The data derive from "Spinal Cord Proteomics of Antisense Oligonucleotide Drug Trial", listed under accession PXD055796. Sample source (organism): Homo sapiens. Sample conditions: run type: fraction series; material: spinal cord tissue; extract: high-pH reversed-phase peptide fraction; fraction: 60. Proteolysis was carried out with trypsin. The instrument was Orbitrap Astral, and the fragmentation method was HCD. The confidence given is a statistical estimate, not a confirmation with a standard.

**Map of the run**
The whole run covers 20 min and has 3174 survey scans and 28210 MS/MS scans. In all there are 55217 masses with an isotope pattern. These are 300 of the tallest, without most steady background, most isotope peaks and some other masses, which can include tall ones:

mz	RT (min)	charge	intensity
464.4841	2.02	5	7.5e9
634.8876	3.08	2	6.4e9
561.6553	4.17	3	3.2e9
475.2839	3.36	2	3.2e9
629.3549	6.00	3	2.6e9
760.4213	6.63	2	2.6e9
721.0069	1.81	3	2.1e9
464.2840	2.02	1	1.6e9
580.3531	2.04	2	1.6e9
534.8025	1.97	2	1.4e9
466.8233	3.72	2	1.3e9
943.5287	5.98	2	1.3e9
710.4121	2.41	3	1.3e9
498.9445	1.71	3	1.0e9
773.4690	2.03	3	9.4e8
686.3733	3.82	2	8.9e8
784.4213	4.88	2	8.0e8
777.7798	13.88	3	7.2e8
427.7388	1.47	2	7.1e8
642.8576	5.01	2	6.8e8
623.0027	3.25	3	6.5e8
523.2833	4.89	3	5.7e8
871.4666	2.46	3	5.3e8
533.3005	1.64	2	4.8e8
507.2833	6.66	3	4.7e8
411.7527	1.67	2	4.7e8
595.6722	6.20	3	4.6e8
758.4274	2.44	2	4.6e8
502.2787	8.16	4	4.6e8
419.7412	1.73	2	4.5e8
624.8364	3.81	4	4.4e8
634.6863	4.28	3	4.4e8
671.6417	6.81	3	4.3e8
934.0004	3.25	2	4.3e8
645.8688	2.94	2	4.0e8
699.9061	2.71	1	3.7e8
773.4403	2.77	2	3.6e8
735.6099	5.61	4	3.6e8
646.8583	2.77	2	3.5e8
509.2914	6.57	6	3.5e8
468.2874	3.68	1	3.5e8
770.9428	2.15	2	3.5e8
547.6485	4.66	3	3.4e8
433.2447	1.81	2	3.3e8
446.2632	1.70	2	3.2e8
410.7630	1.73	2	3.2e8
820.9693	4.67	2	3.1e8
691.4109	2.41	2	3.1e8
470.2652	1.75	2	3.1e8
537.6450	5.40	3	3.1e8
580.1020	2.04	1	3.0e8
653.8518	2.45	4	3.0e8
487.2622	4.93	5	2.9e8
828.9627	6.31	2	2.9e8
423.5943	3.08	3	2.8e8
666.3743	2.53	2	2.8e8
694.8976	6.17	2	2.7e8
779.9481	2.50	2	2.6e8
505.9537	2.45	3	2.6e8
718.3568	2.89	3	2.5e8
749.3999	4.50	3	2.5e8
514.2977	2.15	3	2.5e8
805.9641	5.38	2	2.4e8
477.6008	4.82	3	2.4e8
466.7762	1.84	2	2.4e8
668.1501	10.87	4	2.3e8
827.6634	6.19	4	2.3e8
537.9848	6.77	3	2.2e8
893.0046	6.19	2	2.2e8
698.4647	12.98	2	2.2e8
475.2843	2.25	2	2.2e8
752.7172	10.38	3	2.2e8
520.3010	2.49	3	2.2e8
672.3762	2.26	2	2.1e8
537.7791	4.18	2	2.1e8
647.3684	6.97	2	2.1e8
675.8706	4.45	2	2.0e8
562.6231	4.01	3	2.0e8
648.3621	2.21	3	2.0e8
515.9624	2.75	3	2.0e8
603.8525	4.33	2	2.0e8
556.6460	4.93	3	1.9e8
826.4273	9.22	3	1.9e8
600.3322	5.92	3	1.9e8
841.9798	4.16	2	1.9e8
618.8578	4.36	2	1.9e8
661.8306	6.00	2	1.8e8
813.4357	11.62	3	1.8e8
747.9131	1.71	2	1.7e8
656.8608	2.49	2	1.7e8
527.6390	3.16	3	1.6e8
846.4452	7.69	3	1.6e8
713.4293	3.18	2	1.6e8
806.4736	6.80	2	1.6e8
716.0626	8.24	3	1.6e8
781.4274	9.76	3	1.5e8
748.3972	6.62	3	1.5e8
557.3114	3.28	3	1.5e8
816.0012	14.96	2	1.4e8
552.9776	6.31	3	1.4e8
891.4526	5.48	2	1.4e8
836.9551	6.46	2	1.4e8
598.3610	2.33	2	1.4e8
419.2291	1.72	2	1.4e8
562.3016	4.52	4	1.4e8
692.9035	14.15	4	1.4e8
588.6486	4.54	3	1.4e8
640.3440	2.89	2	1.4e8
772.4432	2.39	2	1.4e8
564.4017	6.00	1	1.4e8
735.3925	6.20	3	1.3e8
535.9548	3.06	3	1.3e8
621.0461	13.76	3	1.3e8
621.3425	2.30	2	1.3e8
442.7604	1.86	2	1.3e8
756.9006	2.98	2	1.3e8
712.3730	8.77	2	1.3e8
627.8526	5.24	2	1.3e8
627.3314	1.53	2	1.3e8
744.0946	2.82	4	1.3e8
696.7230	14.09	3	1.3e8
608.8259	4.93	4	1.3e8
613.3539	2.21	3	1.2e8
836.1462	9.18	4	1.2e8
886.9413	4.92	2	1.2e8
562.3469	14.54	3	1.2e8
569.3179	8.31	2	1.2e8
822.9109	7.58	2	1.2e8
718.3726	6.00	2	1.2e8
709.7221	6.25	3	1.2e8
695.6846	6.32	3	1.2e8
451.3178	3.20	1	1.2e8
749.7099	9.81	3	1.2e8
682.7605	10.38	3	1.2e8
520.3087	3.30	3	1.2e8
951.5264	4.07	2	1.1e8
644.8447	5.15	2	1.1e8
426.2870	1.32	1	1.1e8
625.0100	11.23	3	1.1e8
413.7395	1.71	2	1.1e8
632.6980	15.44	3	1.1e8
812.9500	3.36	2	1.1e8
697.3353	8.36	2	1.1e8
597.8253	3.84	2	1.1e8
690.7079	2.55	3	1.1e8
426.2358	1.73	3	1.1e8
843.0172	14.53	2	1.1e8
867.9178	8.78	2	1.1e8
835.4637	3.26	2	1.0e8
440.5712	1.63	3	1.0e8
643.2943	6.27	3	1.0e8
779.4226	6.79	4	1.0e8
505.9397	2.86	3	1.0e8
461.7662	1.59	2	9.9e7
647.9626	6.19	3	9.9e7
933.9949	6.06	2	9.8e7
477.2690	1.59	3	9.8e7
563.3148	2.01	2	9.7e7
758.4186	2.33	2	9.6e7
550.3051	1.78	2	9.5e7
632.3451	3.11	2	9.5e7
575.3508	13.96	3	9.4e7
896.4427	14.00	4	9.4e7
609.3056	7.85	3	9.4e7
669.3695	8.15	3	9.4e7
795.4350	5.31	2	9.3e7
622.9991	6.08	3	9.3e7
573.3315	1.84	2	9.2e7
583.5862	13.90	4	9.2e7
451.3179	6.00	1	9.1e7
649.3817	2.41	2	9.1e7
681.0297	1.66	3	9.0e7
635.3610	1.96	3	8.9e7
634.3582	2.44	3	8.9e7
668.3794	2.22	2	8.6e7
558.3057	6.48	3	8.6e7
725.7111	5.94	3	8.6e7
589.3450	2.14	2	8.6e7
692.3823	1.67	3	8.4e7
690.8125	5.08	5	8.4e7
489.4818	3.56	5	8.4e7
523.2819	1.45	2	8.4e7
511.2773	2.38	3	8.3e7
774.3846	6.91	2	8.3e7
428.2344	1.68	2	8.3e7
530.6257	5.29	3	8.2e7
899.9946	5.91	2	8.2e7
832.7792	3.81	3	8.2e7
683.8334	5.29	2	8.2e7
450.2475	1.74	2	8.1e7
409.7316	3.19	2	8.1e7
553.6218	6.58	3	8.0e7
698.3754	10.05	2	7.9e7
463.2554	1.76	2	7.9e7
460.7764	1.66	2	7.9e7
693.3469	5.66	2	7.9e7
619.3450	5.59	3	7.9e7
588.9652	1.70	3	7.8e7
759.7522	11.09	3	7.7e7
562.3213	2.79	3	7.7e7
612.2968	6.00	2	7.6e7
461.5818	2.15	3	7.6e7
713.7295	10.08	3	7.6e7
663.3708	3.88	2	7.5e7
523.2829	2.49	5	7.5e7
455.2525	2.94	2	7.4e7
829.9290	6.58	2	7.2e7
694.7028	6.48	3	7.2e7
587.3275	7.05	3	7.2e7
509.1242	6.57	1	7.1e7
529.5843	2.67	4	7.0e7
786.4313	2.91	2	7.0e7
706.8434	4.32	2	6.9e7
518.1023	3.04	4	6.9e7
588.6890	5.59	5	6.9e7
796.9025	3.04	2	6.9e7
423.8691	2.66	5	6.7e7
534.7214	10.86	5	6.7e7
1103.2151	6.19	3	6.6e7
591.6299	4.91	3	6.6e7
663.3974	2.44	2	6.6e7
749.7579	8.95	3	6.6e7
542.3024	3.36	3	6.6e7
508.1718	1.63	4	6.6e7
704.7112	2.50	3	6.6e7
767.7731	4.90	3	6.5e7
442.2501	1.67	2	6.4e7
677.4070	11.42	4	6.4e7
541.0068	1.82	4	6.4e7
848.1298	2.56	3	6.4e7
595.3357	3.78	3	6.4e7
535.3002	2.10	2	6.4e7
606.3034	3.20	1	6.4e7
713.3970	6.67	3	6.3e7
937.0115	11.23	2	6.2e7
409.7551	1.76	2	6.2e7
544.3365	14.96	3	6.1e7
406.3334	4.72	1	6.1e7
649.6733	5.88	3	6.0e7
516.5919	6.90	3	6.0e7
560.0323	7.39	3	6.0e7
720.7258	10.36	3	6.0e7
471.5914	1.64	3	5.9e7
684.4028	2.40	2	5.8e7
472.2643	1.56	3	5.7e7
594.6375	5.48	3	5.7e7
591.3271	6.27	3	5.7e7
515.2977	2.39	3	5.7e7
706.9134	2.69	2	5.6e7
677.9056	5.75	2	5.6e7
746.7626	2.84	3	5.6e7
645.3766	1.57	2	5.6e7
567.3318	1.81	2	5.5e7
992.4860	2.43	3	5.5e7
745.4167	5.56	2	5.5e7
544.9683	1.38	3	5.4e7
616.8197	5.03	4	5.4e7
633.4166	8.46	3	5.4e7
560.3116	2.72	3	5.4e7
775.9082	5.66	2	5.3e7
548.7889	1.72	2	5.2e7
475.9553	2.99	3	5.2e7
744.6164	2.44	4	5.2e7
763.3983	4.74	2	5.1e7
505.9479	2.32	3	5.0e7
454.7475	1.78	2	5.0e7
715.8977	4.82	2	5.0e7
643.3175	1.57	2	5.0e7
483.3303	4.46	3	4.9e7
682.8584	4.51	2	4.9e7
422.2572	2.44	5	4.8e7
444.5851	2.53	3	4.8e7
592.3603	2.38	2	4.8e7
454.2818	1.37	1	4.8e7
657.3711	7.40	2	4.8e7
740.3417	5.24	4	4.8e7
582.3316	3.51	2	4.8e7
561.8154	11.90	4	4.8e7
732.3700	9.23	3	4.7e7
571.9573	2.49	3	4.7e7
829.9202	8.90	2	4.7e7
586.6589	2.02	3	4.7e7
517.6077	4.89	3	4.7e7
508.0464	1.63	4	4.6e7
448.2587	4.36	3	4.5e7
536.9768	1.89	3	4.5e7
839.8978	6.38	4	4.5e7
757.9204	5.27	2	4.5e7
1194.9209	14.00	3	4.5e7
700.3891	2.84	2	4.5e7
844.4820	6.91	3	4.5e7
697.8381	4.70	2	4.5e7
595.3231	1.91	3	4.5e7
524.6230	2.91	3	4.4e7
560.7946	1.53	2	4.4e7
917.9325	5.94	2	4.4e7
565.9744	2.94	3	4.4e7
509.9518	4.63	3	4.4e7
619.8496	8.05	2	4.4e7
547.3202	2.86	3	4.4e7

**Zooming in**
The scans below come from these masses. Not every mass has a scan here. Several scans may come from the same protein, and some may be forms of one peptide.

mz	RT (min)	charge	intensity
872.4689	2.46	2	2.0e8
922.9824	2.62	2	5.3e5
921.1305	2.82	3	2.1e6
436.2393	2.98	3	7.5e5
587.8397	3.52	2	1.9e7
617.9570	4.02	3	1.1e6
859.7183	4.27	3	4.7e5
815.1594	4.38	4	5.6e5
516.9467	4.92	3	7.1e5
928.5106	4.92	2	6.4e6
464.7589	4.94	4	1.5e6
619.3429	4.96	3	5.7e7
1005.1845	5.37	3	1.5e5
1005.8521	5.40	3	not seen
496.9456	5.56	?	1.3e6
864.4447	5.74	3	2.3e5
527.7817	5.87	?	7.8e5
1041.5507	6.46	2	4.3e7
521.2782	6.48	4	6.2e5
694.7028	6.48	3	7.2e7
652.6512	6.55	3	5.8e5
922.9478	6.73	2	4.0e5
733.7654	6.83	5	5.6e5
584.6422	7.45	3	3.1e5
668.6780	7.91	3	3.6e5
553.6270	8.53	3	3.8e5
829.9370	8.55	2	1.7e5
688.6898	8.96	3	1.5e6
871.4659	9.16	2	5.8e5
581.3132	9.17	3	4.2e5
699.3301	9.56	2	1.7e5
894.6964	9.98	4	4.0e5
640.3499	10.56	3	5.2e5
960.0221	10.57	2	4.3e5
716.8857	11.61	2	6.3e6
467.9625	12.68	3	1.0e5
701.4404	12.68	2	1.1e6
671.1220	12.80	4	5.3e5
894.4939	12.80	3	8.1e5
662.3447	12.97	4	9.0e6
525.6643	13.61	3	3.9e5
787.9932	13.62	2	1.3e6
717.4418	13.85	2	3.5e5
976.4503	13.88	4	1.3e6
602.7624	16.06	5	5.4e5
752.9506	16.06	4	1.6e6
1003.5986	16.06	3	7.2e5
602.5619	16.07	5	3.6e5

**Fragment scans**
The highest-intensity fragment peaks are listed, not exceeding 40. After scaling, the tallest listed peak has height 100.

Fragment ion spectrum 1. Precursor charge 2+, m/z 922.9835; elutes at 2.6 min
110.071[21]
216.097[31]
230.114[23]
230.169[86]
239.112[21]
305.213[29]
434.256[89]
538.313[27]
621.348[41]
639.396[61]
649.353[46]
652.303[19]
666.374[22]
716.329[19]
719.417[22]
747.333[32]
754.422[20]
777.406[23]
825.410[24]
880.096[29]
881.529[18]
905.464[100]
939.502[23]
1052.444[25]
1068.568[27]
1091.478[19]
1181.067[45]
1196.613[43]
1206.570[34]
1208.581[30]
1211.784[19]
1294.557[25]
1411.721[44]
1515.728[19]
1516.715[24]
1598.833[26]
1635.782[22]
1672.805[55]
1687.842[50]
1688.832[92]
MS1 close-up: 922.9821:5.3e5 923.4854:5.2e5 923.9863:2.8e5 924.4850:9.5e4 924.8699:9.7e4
Peak labels: 305.213 = cleaved tag; 434.256 = b(1); 621.348 = a(3); 639.396 = y(3); 649.353 = b(3); 754.422 = y(4); 777.406 = b(4); 905.464 = b(5); 1068.568 = y(6); 1196.613 = y(7); 1206.570 = b(7); 1411.721 = y(9)
First choice: [+304.2071]-ESQQQWDTSK[+304.2071] 0.99
Source protein: Spectrin beta chain, non-erythrocytic 1 (SPTBN1, Q01082)

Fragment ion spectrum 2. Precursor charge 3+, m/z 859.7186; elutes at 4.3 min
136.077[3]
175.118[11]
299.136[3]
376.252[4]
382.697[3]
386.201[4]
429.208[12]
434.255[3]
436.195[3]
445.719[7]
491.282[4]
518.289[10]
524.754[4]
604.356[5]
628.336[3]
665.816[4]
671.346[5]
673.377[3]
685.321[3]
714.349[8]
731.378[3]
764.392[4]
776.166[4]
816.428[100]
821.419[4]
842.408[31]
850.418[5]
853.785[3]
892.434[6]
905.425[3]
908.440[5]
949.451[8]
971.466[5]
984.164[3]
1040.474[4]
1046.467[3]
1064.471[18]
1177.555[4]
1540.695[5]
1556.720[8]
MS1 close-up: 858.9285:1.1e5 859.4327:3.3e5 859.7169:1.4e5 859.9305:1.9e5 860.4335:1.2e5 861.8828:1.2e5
Peak labels: 175.118 = y(1); 386.201 = GNTL internal; 434.255 = b(1); 436.195 = y(3); 491.282 = b(2); 604.356 = b(3); 764.392 = b(4); 821.419 = b(5); 892.434 = y(8); 908.440 = b(6); 949.451 = y(9); 1046.467 = y(10)-18; 1064.471 = y(10); 1177.555 = y(11)
First choice: [+304.2071]-EGIC[+57.0215]GSC[+57.0215]AM[+15.9949]NIN[+0.9840]GGNTLAC[+57.0215]TR 0.99
Source protein: Succinate dehydrogenase [ubiquinone] iron-sulfur subunit, mitochondrial (SDHB, P21912)

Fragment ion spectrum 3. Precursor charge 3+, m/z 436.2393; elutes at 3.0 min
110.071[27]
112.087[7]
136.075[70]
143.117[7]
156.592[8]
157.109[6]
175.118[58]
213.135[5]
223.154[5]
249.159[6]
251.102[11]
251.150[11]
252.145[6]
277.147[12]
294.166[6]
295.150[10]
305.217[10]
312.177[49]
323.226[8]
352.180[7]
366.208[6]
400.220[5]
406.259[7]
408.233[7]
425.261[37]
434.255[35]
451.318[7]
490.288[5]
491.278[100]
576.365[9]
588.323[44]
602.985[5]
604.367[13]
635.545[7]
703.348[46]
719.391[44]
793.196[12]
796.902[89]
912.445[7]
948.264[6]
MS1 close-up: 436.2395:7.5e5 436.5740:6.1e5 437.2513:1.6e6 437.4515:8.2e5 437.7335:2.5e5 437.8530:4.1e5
Peak labels: 110.071 = H immonium; 112.087 = R-17 immonium; 136.075 = Y immonium; 156.592 = y(2)(2+); 157.109 = y(1)-18; 175.118 = y(1); 213.135 = y(3)(2+); 223.154 = LH-28 internal; 251.150 = LH internal; 294.166 = y(2)-18; 295.150 = y(2)-17; 312.177 = y(2); 352.180 = y(5)(2+); 406.259 = a(1); 408.233 = y(3)-17; 425.261 = y(3); 434.255 = b(1); 491.278 = b(2); 576.365 = a(3); 588.323 = y(4); 604.367 = b(3); 703.348 = y(5); 719.391 = b(4)
First choice: [+304.2071]-EGLDYLHR 0.99
Source protein: STE20/SPS1-related proline-alanine-rich protein kinase (STK39, Q9UEW8)

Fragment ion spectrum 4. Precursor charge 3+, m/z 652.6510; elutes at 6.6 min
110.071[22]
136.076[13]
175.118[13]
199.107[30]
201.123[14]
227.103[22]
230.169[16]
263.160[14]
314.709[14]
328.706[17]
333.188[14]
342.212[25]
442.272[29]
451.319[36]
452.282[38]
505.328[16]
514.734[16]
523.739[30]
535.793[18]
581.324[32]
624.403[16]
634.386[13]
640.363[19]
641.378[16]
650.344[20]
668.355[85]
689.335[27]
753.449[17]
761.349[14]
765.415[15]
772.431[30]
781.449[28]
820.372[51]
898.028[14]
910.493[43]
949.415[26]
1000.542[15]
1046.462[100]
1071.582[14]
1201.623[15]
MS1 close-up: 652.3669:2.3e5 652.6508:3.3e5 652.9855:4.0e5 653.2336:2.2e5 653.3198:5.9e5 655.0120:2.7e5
Peak labels: 175.118 = y(1); 199.107 = EP-28 internal; 201.123 = SL internal; 227.103 = EP internal; 333.188 = y(3); 452.282 = b(1); 514.734 = y(9)-18(2+); 523.739 = y(9)(2+); 581.324 = b(2); 640.363 = a(3); 650.344 = b(3)-18; 668.355 = b(3); 689.335 = y(6); 753.449 = a(4); 781.449 = b(4); 820.372 = y(7); 910.493 = b(5); 949.415 = y(8); 1046.462 = y(9)
First choice: [+304.2071]-FESLEPEMNNQASR 0.99
Source protein: Spectrin beta chain, non-erythrocytic 1 (SPTBN1, Q01082)

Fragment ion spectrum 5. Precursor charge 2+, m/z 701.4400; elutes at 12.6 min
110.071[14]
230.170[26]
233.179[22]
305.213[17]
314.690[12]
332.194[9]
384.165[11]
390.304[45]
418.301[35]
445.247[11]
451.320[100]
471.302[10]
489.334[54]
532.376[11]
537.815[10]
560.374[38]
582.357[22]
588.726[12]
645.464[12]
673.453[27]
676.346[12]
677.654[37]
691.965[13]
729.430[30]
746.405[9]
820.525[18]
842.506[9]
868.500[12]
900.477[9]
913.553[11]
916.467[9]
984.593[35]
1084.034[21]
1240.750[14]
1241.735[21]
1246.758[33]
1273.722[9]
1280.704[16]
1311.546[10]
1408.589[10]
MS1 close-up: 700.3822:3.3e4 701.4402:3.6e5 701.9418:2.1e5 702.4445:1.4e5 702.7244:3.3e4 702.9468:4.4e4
Peak labels: 305.213 = cleaved tag; 332.194 = ALF internal; 390.304 = a(1); 418.301 = b(1); 451.320 = y(1); 489.334 = b(2); 532.376 = a(3); 560.374 = b(3); 582.357 = y(2); 645.464 = a(4); 673.453 = b(4); 729.430 = y(3); 820.525 = b(5); 842.506 = y(4); 913.553 = y(5); 984.593 = y(6)
First choice: [+304.2071]-IAALFMK[+304.2071] 0.99
Source protein: Small G protein signaling modulator 1 (SGSM1, Q2NKQ1)

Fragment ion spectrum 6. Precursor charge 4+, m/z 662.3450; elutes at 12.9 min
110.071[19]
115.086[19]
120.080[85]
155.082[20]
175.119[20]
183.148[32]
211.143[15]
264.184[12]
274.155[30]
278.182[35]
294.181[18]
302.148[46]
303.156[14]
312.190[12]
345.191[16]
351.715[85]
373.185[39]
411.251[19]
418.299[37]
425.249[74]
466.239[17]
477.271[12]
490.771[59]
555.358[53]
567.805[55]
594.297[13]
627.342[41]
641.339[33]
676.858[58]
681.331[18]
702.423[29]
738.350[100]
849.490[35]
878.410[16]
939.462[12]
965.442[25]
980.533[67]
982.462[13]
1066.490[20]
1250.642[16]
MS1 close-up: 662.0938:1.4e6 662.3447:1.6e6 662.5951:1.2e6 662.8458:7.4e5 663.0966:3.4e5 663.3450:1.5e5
Peak labels: 110.071 = H immonium; 120.080 = F immonium; 155.082 = PG internal; 175.119 = y(1); 183.148 = PL-28 internal; 211.143 = PL internal; 278.182 = b(2)(2+); 294.181 = PLT-18 internal; 302.148 = PGF internal; 312.190 = PLT internal; 351.715 = b(3)(2+); 373.185 = PGFA internal; 418.299 = b(1); 425.249 = b(4)(2+); 466.239 = y(3); 490.771 = b(5)(2+); 555.358 = b(2); 567.805 = b(7)(2+); 641.339 = b(8)(2+); 676.858 = b(9)(2+); 702.423 = b(3); 849.490 = b(4); 878.410 = y(7)-17; 965.442 = y(8)-17; 980.533 = b(5); 982.462 = y(8); 1066.490 = y(9)-17
First choice: [+304.2071]-LHFFMPGFAPLTSRGSQ[+0.9840]QYR picked at isotope +1 0.75 or [+304.2071]-LHFFMPGFAPLTSRGSQQYR picked at isotope +2 0.10
The extra dalton could be deamidation or an isotope peak.
Source protein: Tubulin beta-4A chain (TUBB4A, P04350) (or a close relative)

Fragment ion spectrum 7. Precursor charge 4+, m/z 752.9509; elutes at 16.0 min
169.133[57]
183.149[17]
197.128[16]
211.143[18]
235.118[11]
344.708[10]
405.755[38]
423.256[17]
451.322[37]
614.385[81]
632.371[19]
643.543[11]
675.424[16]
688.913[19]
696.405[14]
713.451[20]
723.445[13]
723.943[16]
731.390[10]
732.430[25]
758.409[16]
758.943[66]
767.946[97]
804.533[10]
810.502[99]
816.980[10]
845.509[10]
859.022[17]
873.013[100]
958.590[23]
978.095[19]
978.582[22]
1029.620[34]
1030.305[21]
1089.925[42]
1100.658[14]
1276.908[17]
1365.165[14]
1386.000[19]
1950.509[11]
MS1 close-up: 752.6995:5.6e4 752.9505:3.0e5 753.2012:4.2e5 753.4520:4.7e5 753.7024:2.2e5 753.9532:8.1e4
Peak labels: 169.133 = PV-28 internal; 183.149 = PL-28 internal; 197.128 = PV internal; 211.143 = PL internal; 235.118 = PH internal; 405.755 = y(4)(2+); 451.322 = y(1); 614.385 = y(2); 632.371 = b(9)(2+); 688.913 = b(10)(2+); 713.451 = y(3); 732.430 = b(11)(2+); 758.943 = b(12)-18(2+); 767.946 = b(12)(2+); 810.502 = y(4); 816.980 = y(12)(2+); 845.509 = b(5); 873.013 = b(14)(2+); 958.590 = b(6); 978.095 = b(16)(2+); 1029.620 = b(7)
First choice: [+304.2071]-ANLLEIAPHLSAPLPIMLPVYK[+304.2071] 0.99
Source protein: Glycerol-3-phosphate dehydrogenase, mitochondrial (GPD2, P43304)

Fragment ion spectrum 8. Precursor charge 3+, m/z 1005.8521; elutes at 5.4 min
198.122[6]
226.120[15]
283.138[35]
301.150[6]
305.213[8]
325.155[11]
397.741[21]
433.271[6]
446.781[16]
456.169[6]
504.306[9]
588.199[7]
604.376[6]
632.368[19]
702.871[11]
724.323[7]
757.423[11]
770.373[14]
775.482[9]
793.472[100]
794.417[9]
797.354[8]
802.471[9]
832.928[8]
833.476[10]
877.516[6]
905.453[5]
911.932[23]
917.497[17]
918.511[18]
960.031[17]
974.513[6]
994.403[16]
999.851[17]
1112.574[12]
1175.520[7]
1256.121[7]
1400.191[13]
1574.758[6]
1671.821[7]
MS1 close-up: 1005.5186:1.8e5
Peak labels: 283.138 = QGP internal; 305.213 = cleaved tag; 433.271 = b(2); 446.781 = y(6)(2+); 504.306 = b(3); 604.376 = a(5); 632.368 = b(5); 757.423 = y(13)(2+); 793.472 = y(5); 802.471 = b(7); 917.497 = b(8); 974.513 = b(9)
First choice: [+304.2071]-GAAGAGLDGPEGDQGPQGPQGVPGTSK[+304.2071] picked at isotope +2 0.90
Source protein: Collagen alpha-3(IX) chain (COL9A3, Q14050)

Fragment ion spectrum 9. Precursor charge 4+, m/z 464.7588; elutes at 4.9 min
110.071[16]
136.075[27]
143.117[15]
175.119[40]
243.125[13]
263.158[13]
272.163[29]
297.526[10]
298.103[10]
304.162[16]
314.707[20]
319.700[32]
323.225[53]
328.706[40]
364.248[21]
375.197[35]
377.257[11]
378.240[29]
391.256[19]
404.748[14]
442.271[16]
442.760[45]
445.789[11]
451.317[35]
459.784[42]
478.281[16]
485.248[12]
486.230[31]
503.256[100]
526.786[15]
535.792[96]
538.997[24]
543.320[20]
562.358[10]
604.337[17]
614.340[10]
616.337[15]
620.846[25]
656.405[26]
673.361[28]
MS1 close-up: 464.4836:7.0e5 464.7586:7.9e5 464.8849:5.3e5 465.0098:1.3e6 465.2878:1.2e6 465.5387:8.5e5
Peak labels: 110.071 = H immonium; 175.119 = y(1); 243.125 = y(4)-18(2+); 263.158 = b(2)-18(2+); 272.163 = b(2)(2+); 304.162 = y(2); 319.700 = b(3)-18(2+); 328.706 = b(3)(2+); 375.197 = y(3); 378.240 = b(4)(2+); 442.271 = b(1); 442.760 = b(5)(2+); 478.281 = b(6)(2+); 485.248 = y(4)-18; 486.230 = y(4)-17; 503.256 = y(4); 526.786 = b(7)-18(2+); 535.792 = b(7)(2+); 543.320 = b(2); 616.337 = y(5); 620.846 = b(9)(2+); 656.405 = b(3); 673.361 = y(6)
First choice: [+304.2071]-HTLVEADIGIQAER 0.99
Source protein: Spectrin beta chain, non-erythrocytic 1 (SPTBN1, Q01082)

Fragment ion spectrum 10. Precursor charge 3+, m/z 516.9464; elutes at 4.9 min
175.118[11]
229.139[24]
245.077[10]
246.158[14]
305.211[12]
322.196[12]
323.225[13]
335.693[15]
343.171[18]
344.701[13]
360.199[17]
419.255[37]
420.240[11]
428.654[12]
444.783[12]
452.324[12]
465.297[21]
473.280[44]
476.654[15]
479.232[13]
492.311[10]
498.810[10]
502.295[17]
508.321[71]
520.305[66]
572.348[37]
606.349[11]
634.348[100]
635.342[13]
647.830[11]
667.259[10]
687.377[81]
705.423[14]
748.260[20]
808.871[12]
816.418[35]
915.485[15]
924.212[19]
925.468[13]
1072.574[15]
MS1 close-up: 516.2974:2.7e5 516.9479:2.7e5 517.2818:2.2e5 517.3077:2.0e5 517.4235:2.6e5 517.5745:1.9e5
Peak labels: 175.118 = y(1); 245.077 = ED internal; 246.158 = y(2); 305.211 = cleaved tag; 343.171 = y(3)-17; 360.199 = y(3); 419.255 = b(1); 473.280 = y(4); 492.311 = a(2); 502.295 = b(2)-18; 520.305 = b(2); 572.348 = y(5); 606.349 = a(3); 634.348 = b(3); 687.377 = y(6); 816.418 = y(7); 915.485 = y(8)
First choice: [+304.2071]-NTNVEDVLNAR 0.99
Source protein: Coiled-coil domain-containing protein 43 (CCDC43, Q96MW1)

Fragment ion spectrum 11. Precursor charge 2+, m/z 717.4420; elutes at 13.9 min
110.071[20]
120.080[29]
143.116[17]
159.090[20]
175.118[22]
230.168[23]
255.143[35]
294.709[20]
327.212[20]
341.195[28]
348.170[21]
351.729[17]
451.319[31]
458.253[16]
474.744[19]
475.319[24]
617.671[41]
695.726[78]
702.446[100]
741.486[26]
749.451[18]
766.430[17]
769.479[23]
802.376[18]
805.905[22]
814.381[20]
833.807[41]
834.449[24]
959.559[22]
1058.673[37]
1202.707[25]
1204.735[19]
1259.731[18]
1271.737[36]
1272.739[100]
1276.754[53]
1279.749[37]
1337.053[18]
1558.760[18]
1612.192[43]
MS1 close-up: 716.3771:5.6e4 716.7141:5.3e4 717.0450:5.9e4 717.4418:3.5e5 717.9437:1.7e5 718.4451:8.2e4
Peak labels: 120.080 = F immonium; 175.118 = y(1); 255.143 = y(2)-17; 341.195 = y(3)-18; 475.319 = b(2); 702.446 = b(4); 959.559 = y(8); 1058.673 = b(7)-17
First choice: [+304.2071]-AVLNLLFSPR 0.90
Source protein: Tyrosine 3-monooxygenase (TH, P07101)

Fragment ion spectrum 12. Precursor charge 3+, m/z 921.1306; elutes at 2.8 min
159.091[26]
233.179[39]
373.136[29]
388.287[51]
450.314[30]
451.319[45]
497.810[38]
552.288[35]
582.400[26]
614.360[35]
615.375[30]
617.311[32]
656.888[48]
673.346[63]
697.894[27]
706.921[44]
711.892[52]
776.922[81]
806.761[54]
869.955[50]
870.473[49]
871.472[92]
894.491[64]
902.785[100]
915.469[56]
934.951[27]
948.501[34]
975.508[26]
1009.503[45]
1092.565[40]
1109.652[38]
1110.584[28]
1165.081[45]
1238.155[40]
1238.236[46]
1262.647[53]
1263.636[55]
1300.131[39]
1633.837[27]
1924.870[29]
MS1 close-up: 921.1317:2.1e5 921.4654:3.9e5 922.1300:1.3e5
Peak labels: 451.319 = y(1); 497.810 = b(3)(2+); 894.491 = y(5); 915.469 = prec-17(3+); 1009.503 = y(6); 1109.652 = b(4)
First choice: [+304.2071]-K[+304.2071]QEDFM[+15.9949]TTM[+15.9949]DANEEK[+304.2071] 0.65
Source protein: Spectrin beta chain, non-erythrocytic 1 (SPTBN1, Q01082), if the peptide is right

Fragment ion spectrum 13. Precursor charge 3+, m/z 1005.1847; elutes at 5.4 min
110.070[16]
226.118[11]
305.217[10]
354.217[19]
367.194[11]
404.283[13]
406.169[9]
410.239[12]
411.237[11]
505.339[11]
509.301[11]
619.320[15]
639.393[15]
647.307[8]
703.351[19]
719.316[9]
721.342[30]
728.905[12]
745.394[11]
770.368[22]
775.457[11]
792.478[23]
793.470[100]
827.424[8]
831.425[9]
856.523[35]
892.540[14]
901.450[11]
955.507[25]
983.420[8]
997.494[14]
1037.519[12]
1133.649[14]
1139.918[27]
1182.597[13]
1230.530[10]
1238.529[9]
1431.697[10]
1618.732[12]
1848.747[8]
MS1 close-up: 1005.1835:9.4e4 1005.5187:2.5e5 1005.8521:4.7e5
Peak labels: 305.217 = cleaved tag; 639.393 = y(3); 728.905 = y(12)(2+); 775.457 = y(5)-18; 793.470 = y(5); 892.540 = y(6); 1182.597 = b(11)-18
First choice: [+304.2071]-GAAGAGLDGPEGDQGPQGPQGVPGTSK[+304.2071] 0.60
Source protein: Collagen alpha-3(IX) chain (COL9A3, Q14050), if the peptide is right

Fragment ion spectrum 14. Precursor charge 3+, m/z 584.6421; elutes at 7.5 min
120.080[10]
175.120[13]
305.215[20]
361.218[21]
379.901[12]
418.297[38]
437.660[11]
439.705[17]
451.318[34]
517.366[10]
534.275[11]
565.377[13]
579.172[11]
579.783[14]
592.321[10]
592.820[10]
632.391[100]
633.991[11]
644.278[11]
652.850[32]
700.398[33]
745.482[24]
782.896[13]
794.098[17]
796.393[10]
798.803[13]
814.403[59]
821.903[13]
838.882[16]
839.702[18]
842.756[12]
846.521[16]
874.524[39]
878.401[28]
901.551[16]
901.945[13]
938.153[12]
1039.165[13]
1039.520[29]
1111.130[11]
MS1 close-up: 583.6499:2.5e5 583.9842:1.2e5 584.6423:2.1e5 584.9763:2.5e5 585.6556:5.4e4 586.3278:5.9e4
Peak labels: 175.120 = y(1); 305.215 = cleaved tag; 361.218 = y(3); 418.297 = b(1); 439.705 = y(8)(2+); 517.366 = b(2); 632.391 = b(3); 745.482 = b(4); 846.521 = a(5); 874.524 = b(5); 878.401 = y(8)
First choice: [+304.2071]-LVDLEP[+15.9949]GTMDSVR 0.75 or [+304.2071]-LVDLEPGTM[+15.9949]DSVR 0.25
The peaks do not settle the modification site.
Source protein: Tubulin beta-4A chain (TUBB4A, P04350) (or a close relative)

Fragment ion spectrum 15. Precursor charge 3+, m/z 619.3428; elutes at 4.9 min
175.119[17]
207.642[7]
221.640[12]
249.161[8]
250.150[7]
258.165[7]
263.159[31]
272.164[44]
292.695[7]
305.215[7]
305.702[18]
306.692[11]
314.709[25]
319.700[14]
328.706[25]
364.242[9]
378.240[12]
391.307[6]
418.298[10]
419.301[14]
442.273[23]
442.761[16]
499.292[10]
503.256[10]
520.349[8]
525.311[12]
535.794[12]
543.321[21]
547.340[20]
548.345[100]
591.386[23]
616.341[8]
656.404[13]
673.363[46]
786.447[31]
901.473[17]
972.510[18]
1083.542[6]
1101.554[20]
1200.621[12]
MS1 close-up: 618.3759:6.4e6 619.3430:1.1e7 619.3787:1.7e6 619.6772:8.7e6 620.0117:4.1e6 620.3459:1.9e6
Same neutral mass as scan 9, at another charge and at about the same time. The peaks in common include that scan's b(3)(2+), b(4)(2+), b(5)(2+), b(7)(2+), y(1), y(4), y(5) and y(6).
Peak labels: 175.119 = y(1); 221.640 = b(1)(2+); 263.159 = b(2)-18(2+); 272.164 = b(2)(2+); 305.215 = cleaved tag; 319.700 = b(3)-18(2+); 328.706 = b(3)(2+); 378.240 = b(4)(2+); 442.273 = b(1); 442.761 = b(5)(2+); 503.256 = y(4); 525.311 = b(2)-18; 535.794 = b(7)(2+); 543.321 = b(2); 616.341 = y(5); 656.404 = b(3); 673.363 = y(6); 786.447 = y(7); 901.473 = y(8); 972.510 = y(9); 1083.542 = y(10)-18; 1101.554 = y(10); 1200.621 = y(11)
First choice: [+304.2071]-HTLVEADIGIQAER 0.99
Source protein: Spectrin beta chain, non-erythrocytic 1 (SPTBN1, Q01082)

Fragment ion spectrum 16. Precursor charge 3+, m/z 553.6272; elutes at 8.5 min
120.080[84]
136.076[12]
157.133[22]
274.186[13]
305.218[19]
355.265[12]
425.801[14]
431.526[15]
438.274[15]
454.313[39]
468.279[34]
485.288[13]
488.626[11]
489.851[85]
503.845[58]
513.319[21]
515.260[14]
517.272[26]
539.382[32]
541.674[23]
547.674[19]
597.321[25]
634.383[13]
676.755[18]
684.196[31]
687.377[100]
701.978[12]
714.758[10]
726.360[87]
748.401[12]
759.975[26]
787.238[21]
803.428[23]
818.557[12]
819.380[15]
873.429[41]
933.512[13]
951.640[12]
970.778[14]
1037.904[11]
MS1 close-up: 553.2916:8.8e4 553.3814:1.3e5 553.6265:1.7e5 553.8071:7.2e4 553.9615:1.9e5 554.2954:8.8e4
Peak labels: 120.080 = F immonium; 136.076 = Y immonium; 274.186 = y(2); 468.279 = b(1); 517.272 = y(4); 597.321 = b(2); 687.377 = y(6); 726.360 = b(3); 873.429 = b(4); 933.512 = y(8)
First choice: [+304.2071]-YEEFVGLNEVR 0.99
Source protein: Mitochondrial potassium channel (CCDC51, Q96ER9)

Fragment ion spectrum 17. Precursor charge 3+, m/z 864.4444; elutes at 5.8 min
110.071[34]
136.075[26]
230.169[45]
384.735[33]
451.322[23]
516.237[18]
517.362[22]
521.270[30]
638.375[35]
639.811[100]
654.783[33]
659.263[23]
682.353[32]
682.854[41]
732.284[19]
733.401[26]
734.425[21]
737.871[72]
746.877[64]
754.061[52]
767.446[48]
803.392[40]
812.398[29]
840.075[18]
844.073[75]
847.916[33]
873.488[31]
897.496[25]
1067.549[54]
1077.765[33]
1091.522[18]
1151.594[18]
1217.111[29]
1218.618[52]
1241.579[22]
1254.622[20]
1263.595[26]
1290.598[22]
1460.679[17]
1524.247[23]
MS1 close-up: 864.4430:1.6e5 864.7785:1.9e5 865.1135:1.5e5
Peak labels: 136.075 = Y immonium; 384.735 = y(4)(2+); 451.322 = y(1); 639.811 = b(9)(2+); 737.871 = b(11)-18(2+); 746.877 = b(11)(2+); 803.392 = b(12)-18(2+); 812.398 = b(12)(2+); 847.916 = b(13)(2+); 897.496 = y(5)
First choice: [+304.2071]-SGRDENSVELTMAEGPYK[+304.2071] 0.70
Source protein: Neutral alpha-glucosidase AB (GANAB, Q14697), if the peptide is right

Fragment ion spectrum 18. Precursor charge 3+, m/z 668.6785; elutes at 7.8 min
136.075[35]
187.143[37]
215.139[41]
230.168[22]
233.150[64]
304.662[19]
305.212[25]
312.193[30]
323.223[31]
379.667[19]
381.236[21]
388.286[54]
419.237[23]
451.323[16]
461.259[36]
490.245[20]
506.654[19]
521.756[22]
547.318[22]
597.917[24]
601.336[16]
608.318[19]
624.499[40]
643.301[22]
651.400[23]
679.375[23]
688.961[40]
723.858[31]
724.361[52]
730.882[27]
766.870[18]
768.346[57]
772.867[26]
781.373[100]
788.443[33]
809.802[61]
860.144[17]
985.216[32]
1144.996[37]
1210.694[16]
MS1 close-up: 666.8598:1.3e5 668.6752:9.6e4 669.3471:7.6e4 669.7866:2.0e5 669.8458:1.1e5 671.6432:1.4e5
Peak labels: 215.139 = y(2)-18; 233.150 = y(2); 305.212 = cleaved tag; 608.318 = b(3); 679.375 = MK[+304.2071]D internal; 723.858 = b(7)(2+); 724.361 = b(7)(2+)+i; 768.346 = b(4); 772.867 = b(8)-17(2+); 781.373 = b(8)(2+)
First choice: [+304.2071]-SSEC[+57.0215]MK[+304.2071]DDPITL 0.85
Source protein: Neutral alpha-glucosidase AB (GANAB, Q14697)

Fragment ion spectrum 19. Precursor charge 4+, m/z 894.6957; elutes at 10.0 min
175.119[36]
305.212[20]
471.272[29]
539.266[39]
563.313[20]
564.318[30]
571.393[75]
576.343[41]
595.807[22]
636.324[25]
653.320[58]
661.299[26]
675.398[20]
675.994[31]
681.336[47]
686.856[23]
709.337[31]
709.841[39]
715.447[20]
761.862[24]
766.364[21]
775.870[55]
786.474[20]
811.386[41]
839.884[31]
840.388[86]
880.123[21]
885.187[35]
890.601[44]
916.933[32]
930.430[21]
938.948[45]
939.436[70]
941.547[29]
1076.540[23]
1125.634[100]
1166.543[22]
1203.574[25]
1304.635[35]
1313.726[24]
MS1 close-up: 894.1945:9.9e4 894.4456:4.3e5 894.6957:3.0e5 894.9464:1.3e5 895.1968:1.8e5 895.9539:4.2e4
Peak labels: 175.119 = y(1); 471.272 = y(9)(2+); 539.266 = b(7)(2+); 563.313 = y(11)(2+); 571.393 = y(5); 576.343 = b(2); 595.807 = b(8)(2+); 681.336 = b(10)(2+); 709.841 = b(11)(2+); 766.364 = b(12)-18(2+); 839.884 = b(13)(2+); 840.388 = b(13)(2+)+i; 930.430 = b(15)-17(2+); 938.948 = b(15)(2+); 941.547 = y(9); 1125.634 = y(11); 1304.635 = b(9); 1313.726 = y(13)
First choice: [+304.2071]-RDPSSN[+0.9840]DINGGMEPTPSTVSTPSPSADLLGLR picked at isotope +2 0.70 or [+304.2071]-RDPSSNDIN[+0.9840]GGMEPTPSTVSTPSPSADLLGLR picked at isotope +2 0.15
Source protein: AP-2 complex subunit alpha-1 (AP2A1, O95782)

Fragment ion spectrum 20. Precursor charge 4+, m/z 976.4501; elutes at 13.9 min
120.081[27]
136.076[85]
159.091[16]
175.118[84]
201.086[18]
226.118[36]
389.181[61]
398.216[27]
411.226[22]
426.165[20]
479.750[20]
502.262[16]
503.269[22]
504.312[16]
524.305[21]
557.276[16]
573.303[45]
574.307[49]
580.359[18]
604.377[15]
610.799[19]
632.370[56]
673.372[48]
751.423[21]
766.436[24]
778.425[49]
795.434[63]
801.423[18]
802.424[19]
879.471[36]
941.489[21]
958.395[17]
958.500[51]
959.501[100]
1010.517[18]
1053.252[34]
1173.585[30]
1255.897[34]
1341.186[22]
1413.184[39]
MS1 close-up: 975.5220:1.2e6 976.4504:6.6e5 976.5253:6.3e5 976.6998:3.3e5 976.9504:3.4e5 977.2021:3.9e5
Peak labels: 120.081 = F immonium; 136.076 = Y immonium; 159.091 = W immonium; 426.165 = YFD internal; 504.312 = b(2); 580.359 = y(2); 604.377 = a(3); 632.370 = b(3); 778.425 = y(4)-18; 795.434 = b(4); 879.471 = y(5)-64; 958.500 = b(5); 1010.517 = y(6)-64; 1173.585 = y(7)-64
First choice: [+304.2071]-AQQYYFDAAEAEAWMSEQELYMM[+15.9949]SEEK[+304.2071] 0.30 or [+304.2071]-AQQYYFDAAEAEAWMSEQELYM[+15.9949]MSEEK[+304.2071] 0.20 or [+304.2071]-AQQYYFDAAEAEAWM[+15.9949]SEQELYMMSEEK[+304.2071] 0.05
The peaks do not settle the modification site.
Source protein: Spectrin beta chain, non-erythrocytic 1 (SPTBN1, Q01082), if the peptide is right

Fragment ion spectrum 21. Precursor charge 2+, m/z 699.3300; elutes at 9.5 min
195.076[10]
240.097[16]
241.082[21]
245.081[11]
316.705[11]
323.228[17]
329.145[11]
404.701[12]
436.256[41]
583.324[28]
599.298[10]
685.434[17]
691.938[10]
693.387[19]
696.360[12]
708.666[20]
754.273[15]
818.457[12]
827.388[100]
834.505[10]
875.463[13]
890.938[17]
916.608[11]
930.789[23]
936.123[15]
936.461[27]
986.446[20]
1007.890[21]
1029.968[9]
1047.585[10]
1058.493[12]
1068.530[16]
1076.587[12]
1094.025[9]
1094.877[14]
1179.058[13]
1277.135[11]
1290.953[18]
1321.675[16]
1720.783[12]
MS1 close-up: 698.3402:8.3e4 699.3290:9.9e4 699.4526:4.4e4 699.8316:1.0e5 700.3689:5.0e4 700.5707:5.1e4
Peak labels: none made
First choice: not identified

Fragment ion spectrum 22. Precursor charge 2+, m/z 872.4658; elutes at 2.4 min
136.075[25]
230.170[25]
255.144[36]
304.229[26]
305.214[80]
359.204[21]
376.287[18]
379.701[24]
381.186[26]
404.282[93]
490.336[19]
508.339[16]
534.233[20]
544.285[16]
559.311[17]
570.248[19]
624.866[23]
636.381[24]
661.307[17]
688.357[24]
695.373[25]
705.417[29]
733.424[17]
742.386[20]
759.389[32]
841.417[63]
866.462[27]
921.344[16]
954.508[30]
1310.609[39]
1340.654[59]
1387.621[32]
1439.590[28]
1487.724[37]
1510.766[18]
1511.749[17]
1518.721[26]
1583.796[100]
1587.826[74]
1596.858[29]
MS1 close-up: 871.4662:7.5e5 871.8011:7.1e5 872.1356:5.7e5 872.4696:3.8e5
Peak labels: 255.144 = y(2)-17; 305.214 = cleaved tag; 359.204 = y(3); 376.287 = a(1); 404.282 = b(1); 544.285 = y(5); 570.248 = PAEQGS internal; 705.417 = a(4); 733.424 = b(4); 841.417 = y(8); 954.508 = y(9); 1340.654 = y(13)
First choice: [+304.2071]-VSQNGLPAEQGSPR 0.85
Source protein: Spectrin beta chain, non-erythrocytic 1 (SPTBN1, Q01082)

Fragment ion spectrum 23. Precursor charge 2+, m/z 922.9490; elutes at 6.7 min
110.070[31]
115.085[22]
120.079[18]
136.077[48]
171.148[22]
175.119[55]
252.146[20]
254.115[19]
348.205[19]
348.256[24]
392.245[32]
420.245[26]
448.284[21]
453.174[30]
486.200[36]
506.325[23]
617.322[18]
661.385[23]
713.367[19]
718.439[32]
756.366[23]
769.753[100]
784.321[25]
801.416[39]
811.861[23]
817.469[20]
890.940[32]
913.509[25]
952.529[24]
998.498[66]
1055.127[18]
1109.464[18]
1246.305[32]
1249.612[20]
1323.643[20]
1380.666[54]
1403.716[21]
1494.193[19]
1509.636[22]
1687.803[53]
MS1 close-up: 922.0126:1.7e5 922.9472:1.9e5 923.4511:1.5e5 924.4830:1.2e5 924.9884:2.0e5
Peak labels: 136.077 = Y immonium; 175.119 = y(1); 756.366 = b(3); 998.498 = b(5); 1380.666 = y(11)
First choice: [+304.2071]-C[+57.0215]YQELC[+57.0215]QLAAER 0.60
Source protein: Spectrin beta chain, non-erythrocytic 1 (SPTBN1, Q01082), if the peptide is right

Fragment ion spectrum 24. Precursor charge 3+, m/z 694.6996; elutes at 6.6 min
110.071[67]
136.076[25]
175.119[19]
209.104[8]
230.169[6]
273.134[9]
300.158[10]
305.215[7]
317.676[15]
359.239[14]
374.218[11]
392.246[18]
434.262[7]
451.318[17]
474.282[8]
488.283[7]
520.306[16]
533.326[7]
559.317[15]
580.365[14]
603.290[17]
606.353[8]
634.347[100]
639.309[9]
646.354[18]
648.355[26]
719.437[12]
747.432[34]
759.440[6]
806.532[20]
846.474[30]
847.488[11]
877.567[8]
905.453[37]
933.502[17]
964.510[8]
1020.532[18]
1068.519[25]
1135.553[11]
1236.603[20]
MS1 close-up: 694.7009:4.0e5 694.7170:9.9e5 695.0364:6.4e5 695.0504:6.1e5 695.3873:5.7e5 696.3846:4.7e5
Peak labels: 175.119 = y(1); 305.215 = cleaved tag; 359.239 = y(3); 392.246 = b(1); 488.283 = y(4); 520.306 = b(2); 559.317 = y(5); 606.353 = a(3); 634.347 = b(3); 646.354 = y(6); 719.437 = a(4); 747.432 = b(4); 759.440 = y(7); 846.474 = y(8); 933.502 = y(9); 1020.532 = y(10); 1135.553 = y(11); 1236.603 = y(12)
First choice: [+304.2071]-SQNIVTDSSSLSAEAIR 0.99
Source protein: Spectrin beta chain, non-erythrocytic 1 (SPTBN1, Q01082)

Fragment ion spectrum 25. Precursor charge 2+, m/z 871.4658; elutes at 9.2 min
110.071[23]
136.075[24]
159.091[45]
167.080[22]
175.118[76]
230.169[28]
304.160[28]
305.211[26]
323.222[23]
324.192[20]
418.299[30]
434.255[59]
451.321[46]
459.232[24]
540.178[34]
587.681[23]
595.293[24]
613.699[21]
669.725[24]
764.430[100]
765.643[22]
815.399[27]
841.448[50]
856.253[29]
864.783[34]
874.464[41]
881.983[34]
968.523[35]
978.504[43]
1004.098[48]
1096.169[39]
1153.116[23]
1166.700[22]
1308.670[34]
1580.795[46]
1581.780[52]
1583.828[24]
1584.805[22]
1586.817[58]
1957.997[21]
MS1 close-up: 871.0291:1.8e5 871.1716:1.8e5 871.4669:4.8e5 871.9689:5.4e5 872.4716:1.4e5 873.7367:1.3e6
Peak labels: 175.118 = y(1); 304.160 = y(2); 305.211 = cleaved tag; 434.255 = b(1); 764.430 = y(6); 978.504 = b(6); 1308.670 = y(11)
First choice: [+304.2071]-ETQSLDVIFTER 0.90
Source protein: Intraflagellar transport protein 74 homolog (IFT74, Q96LB3)

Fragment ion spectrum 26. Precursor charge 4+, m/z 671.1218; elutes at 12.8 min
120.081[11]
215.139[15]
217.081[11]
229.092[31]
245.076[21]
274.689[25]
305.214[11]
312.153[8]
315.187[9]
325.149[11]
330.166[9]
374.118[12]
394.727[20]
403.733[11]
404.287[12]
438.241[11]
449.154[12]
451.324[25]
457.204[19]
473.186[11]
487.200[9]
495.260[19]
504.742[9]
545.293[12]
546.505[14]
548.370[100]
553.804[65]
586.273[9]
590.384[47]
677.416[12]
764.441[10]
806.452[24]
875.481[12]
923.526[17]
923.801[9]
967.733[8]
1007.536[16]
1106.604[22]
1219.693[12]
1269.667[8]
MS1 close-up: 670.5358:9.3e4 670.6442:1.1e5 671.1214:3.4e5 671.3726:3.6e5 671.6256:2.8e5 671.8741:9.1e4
Peak labels: 215.139 = LT internal; 217.081 = SE internal; 245.076 = DE internal; 274.689 = y(2)(2+); 305.214 = cleaved tag; 312.153 = LTD-18 internal; 330.166 = LTD internal; 374.118 = DEE internal; 404.287 = b(1); 451.324 = y(1); 473.186 = DEEV internal; 548.370 = y(2); 590.384 = b(3); 677.416 = b(4); 764.441 = y(4); 806.452 = b(5); 875.481 = b(6)-18; 1007.536 = b(7); 1106.604 = b(8); 1219.693 = b(9)
First choice: [+304.2071]-VSVSESNVLLDEEVLTDPK[+304.2071] 0.99
Source protein: Neurofibromin (NF1, P21359)

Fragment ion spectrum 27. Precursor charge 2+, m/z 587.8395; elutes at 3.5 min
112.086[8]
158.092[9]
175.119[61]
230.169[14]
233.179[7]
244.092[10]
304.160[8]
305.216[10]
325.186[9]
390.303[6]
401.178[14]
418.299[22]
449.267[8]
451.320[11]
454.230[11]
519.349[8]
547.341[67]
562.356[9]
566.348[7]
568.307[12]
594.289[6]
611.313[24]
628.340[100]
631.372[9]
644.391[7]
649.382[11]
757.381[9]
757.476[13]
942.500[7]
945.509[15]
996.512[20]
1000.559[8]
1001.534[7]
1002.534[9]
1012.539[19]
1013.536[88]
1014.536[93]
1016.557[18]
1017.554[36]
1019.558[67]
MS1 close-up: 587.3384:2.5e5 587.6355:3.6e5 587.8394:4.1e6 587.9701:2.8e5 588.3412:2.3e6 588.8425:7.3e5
Peak labels: 112.086 = R-17 immonium; 158.092 = y(1)-17; 175.119 = y(1); 244.092 = NE internal; 304.160 = y(2); 305.216 = cleaved tag; 325.186 = PLN internal; 390.303 = a(1); 401.178 = y(3)-17; 418.299 = b(1); 454.230 = EPLN internal; 519.349 = a(2); 547.341 = b(2); 611.313 = y(5)-17; 628.340 = y(5); 644.391 = b(3); 757.381 = y(6); 757.476 = b(4); 1000.559 = b(6)
First choice: [+304.2071]-LEPLNER 0.99
Source protein: Spectrin beta chain, non-erythrocytic 1 (SPTBN1, Q01082)

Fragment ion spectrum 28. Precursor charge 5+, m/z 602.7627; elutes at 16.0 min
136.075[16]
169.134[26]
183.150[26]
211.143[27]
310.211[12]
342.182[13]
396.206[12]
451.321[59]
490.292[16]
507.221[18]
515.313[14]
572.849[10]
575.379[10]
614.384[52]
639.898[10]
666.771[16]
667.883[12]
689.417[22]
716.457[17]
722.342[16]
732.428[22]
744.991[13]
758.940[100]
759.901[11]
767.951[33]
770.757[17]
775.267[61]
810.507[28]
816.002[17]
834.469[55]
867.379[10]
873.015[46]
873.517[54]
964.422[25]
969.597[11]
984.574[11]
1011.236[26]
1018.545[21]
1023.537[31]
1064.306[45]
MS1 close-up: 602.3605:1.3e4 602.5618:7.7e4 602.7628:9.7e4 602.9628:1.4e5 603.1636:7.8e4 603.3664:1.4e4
Peak labels: 136.075 = Y immonium; 183.150 = PL-28 internal; 211.143 = PL internal; 310.211 = LPV internal; 342.182 = PIM internal; 451.321 = y(1); 490.292 = b(2); 575.379 = a(3); 614.384 = y(2); 689.417 = y(9)(2+); 716.457 = b(4); 732.428 = b(11)(2+); 758.940 = b(12)-18(2+); 767.951 = b(12)(2+); 810.507 = y(4); 873.015 = b(14)(2+); 873.517 = y(13)(2+)
First choice: [+304.2071]-ANLLEIAPHLSAPLPIMLPVYK[+304.2071] picked at isotope +1 0.90
Source protein: Glycerol-3-phosphate dehydrogenase, mitochondrial (GPD2, P43304)

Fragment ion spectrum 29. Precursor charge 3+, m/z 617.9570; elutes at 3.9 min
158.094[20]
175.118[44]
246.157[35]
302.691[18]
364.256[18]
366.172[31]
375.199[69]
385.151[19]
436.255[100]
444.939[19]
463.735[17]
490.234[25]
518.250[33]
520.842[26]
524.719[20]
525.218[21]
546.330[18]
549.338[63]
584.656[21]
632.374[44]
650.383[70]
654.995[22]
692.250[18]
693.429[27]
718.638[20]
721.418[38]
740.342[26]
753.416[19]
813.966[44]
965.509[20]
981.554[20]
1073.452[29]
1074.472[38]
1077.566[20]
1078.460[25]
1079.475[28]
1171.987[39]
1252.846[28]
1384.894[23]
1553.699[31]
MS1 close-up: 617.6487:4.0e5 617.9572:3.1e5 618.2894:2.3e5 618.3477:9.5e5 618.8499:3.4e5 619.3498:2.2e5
Peak labels: 158.094 = y(1)-17; 175.118 = y(1); 246.157 = y(2); 375.199 = y(3); 436.255 = b(1); 490.234 = y(4); 549.338 = b(2); 632.374 = b(3)-18; 650.383 = b(3); 693.429 = a(4); 721.418 = b(4)
First choice: [+304.2071]-MLTAQDM[+15.9949]SYDEAR picked at isotope +1 0.99
Source protein: Spectrin beta chain, non-erythrocytic 1 (SPTBN1, Q01082)

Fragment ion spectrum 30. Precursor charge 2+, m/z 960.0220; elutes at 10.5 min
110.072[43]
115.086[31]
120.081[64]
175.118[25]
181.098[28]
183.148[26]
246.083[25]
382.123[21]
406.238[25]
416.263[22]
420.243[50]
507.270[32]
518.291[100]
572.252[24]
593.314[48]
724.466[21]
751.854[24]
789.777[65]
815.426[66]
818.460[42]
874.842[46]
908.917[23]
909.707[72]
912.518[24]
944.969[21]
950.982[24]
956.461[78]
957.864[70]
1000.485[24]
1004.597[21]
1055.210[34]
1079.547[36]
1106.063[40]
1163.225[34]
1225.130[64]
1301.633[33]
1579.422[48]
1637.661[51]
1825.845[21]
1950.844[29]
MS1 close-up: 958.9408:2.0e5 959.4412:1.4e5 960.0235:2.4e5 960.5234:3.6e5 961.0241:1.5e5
Peak labels: 175.118 = y(1); 420.243 = b(1); 507.270 = b(2); 518.291 = y(4); 818.460 = b(5)
First choice: [+304.2071]-DSPTILQQVDETLR 0.90
Source protein: Protein OSCP1 (OSCP1, Q8WVF1)

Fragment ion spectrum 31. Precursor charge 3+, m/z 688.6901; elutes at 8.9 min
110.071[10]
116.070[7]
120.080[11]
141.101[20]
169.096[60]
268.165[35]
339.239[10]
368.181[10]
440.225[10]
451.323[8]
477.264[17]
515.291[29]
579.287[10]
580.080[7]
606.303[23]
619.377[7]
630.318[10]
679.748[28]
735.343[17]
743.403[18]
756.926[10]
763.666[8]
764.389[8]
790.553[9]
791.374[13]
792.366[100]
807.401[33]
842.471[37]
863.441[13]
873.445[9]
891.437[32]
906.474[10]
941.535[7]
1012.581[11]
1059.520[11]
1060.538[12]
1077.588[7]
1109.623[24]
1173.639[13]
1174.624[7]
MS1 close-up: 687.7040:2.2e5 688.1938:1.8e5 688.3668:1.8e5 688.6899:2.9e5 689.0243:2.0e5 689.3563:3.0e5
Peak labels: 268.165 = VPA internal; 477.264 = b(2); 515.291 = y(5)-64; 579.287 = y(5); 606.303 = b(3); 630.318 = y(6)-64; 735.343 = b(4); 743.403 = y(7)-64; 792.366 = b(5); 807.401 = y(7); 842.471 = y(8)-64; 863.441 = a(6); 891.437 = b(6); 906.474 = y(8); 941.535 = y(9)-64; 1012.581 = y(10)-64; 1059.520 = b(8); 1109.623 = y(11)-64; 1173.639 = y(11)
First choice: [+304.2071]-GDEEGVPAVVIDM[+15.9949]SGLR 0.99
Source protein: Plastin-2 (LCP1, P13796)

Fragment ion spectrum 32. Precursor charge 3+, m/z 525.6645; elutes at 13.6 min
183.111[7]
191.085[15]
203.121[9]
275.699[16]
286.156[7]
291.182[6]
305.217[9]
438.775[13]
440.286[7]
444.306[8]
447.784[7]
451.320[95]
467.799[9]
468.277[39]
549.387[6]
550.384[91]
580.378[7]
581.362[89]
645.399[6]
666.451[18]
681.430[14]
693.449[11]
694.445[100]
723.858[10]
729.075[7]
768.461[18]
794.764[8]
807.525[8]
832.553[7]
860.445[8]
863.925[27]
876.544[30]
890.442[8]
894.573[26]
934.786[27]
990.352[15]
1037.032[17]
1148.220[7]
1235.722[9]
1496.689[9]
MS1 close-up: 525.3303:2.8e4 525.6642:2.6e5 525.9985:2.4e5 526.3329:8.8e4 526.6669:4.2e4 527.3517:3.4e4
Peak labels: 275.699 = y(2)(2+); 305.217 = cleaved tag; 440.286 = a(1); 451.320 = y(1); 468.277 = b(1); 550.384 = y(2); 581.362 = b(2); 666.451 = a(3); 681.430 = y(3); 694.445 = b(3); 768.461 = y(4); 807.525 = b(4); 876.544 = b(5)-18
First choice: [+304.2071]-YLLLSMVK[+304.2071] 0.99
Source protein: Neurofibromin (NF1, P21359)

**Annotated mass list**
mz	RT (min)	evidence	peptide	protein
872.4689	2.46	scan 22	[+304.2071]-VSQNGLPAEQGSPR	SPTBN1
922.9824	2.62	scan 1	[+304.2071]-ESQQQWDTSK[+304.2071]	SPTBN1
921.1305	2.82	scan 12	[+304.2071]-K[+304.2071]QEDFM[+15.9949]TTM[+15.9949]DANEEK[+304.2071] (uncertain)	SPTBN1, if the peptide is right
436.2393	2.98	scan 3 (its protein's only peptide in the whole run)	[+304.2071]-EGLDYLHR	STK39 (rests on one peptide)
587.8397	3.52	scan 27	[+304.2071]-LEPLNER	SPTBN1
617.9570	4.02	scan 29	[+304.2071]-MLTAQDM[+15.9949]SYDEAR picked at isotope +1	SPTBN1
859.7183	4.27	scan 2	[+304.2071]-EGIC[+57.0215]GSC[+57.0215]AM[+15.9949]NIN[+0.9840]GGNTLAC[+57.0215]TR	SDHB
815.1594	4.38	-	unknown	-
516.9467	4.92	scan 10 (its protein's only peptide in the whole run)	[+304.2071]-NTNVEDVLNAR	CCDC43 (rests on one peptide)
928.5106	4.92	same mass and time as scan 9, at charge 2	[+304.2071]-HTLVEADIGIQAER	SPTBN1
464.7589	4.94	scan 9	[+304.2071]-HTLVEADIGIQAER	SPTBN1
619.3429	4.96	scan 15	[+304.2071]-HTLVEADIGIQAER	SPTBN1
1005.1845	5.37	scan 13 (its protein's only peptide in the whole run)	[+304.2071]-GAAGAGLDGPEGDQGPQGPQGVPGTSK[+304.2071] (uncertain)	COL9A3, if the peptide is right (rests on one peptide)
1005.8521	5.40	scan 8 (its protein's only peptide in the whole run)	[+304.2071]-GAAGAGLDGPEGDQGPQGPQGVPGTSK[+304.2071] picked at isotope +2	COL9A3 (rests on one peptide)
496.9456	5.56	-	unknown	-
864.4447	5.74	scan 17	[+304.2071]-SGRDENSVELTMAEGPYK[+304.2071] (uncertain)	GANAB, if the peptide is right
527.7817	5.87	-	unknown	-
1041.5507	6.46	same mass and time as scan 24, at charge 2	[+304.2071]-SQNIVTDSSSLSAEAIR	SPTBN1
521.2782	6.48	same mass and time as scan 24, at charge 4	[+304.2071]-SQNIVTDSSSLSAEAIR	SPTBN1
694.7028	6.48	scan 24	[+304.2071]-SQNIVTDSSSLSAEAIR	SPTBN1
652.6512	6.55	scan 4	[+304.2071]-FESLEPEMNNQASR	SPTBN1
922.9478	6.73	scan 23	[+304.2071]-C[+57.0215]YQELC[+57.0215]QLAAER (uncertain)	SPTBN1, if the peptide is right
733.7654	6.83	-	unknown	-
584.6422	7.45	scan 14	[+304.2071]-LVDLEP[+15.9949]GTMDSVR (site uncertain)	TUBB4A (or a close relative)
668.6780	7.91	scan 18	[+304.2071]-SSEC[+57.0215]MK[+304.2071]DDPITL	GANAB
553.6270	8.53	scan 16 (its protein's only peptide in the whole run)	[+304.2071]-YEEFVGLNEVR	CCDC51 (rests on one peptide)
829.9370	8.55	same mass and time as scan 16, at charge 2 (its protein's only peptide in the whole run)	[+304.2071]-YEEFVGLNEVR	CCDC51 (rests on one peptide)
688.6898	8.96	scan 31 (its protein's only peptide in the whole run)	[+304.2071]-GDEEGVPAVVIDM[+15.9949]SGLR	LCP1 (rests on one peptide)
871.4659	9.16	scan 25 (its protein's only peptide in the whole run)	[+304.2071]-ETQSLDVIFTER	IFT74 (rests on one peptide)
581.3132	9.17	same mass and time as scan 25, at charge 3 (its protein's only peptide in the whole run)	[+304.2071]-ETQSLDVIFTER	IFT74 (rests on one peptide)
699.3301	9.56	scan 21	unknown	-
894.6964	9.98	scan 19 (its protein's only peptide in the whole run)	[+304.2071]-RDPSSN[+0.9840]DINGGMEPTPSTVSTPSPSADLLGLR picked at isotope +2 (uncertain)	AP2A1 (rests on one peptide)
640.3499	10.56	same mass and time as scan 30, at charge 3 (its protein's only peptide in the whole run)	[+304.2071]-DSPTILQQVDETLR	OSCP1 (rests on one peptide)
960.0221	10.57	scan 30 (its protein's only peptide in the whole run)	[+304.2071]-DSPTILQQVDETLR	OSCP1 (rests on one peptide)
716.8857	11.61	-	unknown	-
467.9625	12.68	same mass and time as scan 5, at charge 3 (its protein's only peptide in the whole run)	[+304.2071]-IAALFMK[+304.2071]	SGSM1 (rests on one peptide)
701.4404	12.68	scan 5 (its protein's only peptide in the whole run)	[+304.2071]-IAALFMK[+304.2071]	SGSM1 (rests on one peptide)
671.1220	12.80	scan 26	[+304.2071]-VSVSESNVLLDEEVLTDPK[+304.2071]	NF1
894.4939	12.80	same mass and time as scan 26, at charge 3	[+304.2071]-VSVSESNVLLDEEVLTDPK[+304.2071]	NF1
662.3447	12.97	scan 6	[+304.2071]-LHFFMPGFAPLTSRGSQ[+0.9840]QYR picked at isotope +1 (uncertain)	TUBB4A (or a close relative)
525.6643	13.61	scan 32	[+304.2071]-YLLLSMVK[+304.2071]	NF1
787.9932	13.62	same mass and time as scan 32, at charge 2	[+304.2071]-YLLLSMVK[+304.2071]	NF1
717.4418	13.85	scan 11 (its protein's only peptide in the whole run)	[+304.2071]-AVLNLLFSPR	TH (rests on one peptide)
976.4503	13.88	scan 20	[+304.2071]-AQQYYFDAAEAEAWMSEQELYMM[+15.9949]SEEK[+304.2071] (only a guess)	SPTBN1, if the peptide is right
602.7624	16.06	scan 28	[+304.2071]-ANLLEIAPHLSAPLPIMLPVYK[+304.2071] picked at isotope +1	GPD2
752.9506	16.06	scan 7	[+304.2071]-ANLLEIAPHLSAPLPIMLPVYK[+304.2071]	GPD2
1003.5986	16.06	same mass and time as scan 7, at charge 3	[+304.2071]-ANLLEIAPHLSAPLPIMLPVYK[+304.2071]	GPD2
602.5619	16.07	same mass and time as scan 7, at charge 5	[+304.2071]-ANLLEIAPHLSAPLPIMLPVYK[+304.2071]	GPD2

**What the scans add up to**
- Scans 1, 4, 9, 15, 22, 24, 27 and 29: 7 peptides of Spectrin beta chain, non-erythrocytic 1 (SPTBN1, Q01082). These scans cover residues 570-583, 891-904, 1295-1307, 1471-1477, 1548-1564, 2114-2123 and 2127-2140 of its 2364 residues. Scans 12, 20 and 23 may belong here too.
- Scans 6 and 14: 2 peptides of Tubulin beta-4A chain (TUBB4A, P04350). These scans cover residues 65-77 and 263-282 of its 444 residues. Each could also come from a close relative.
- Scans 26 and 32: 2 peptides of Neurofibromin (NF1, P21359). These scans cover residues 491-498 and 2596-2614 of its 2839 residues.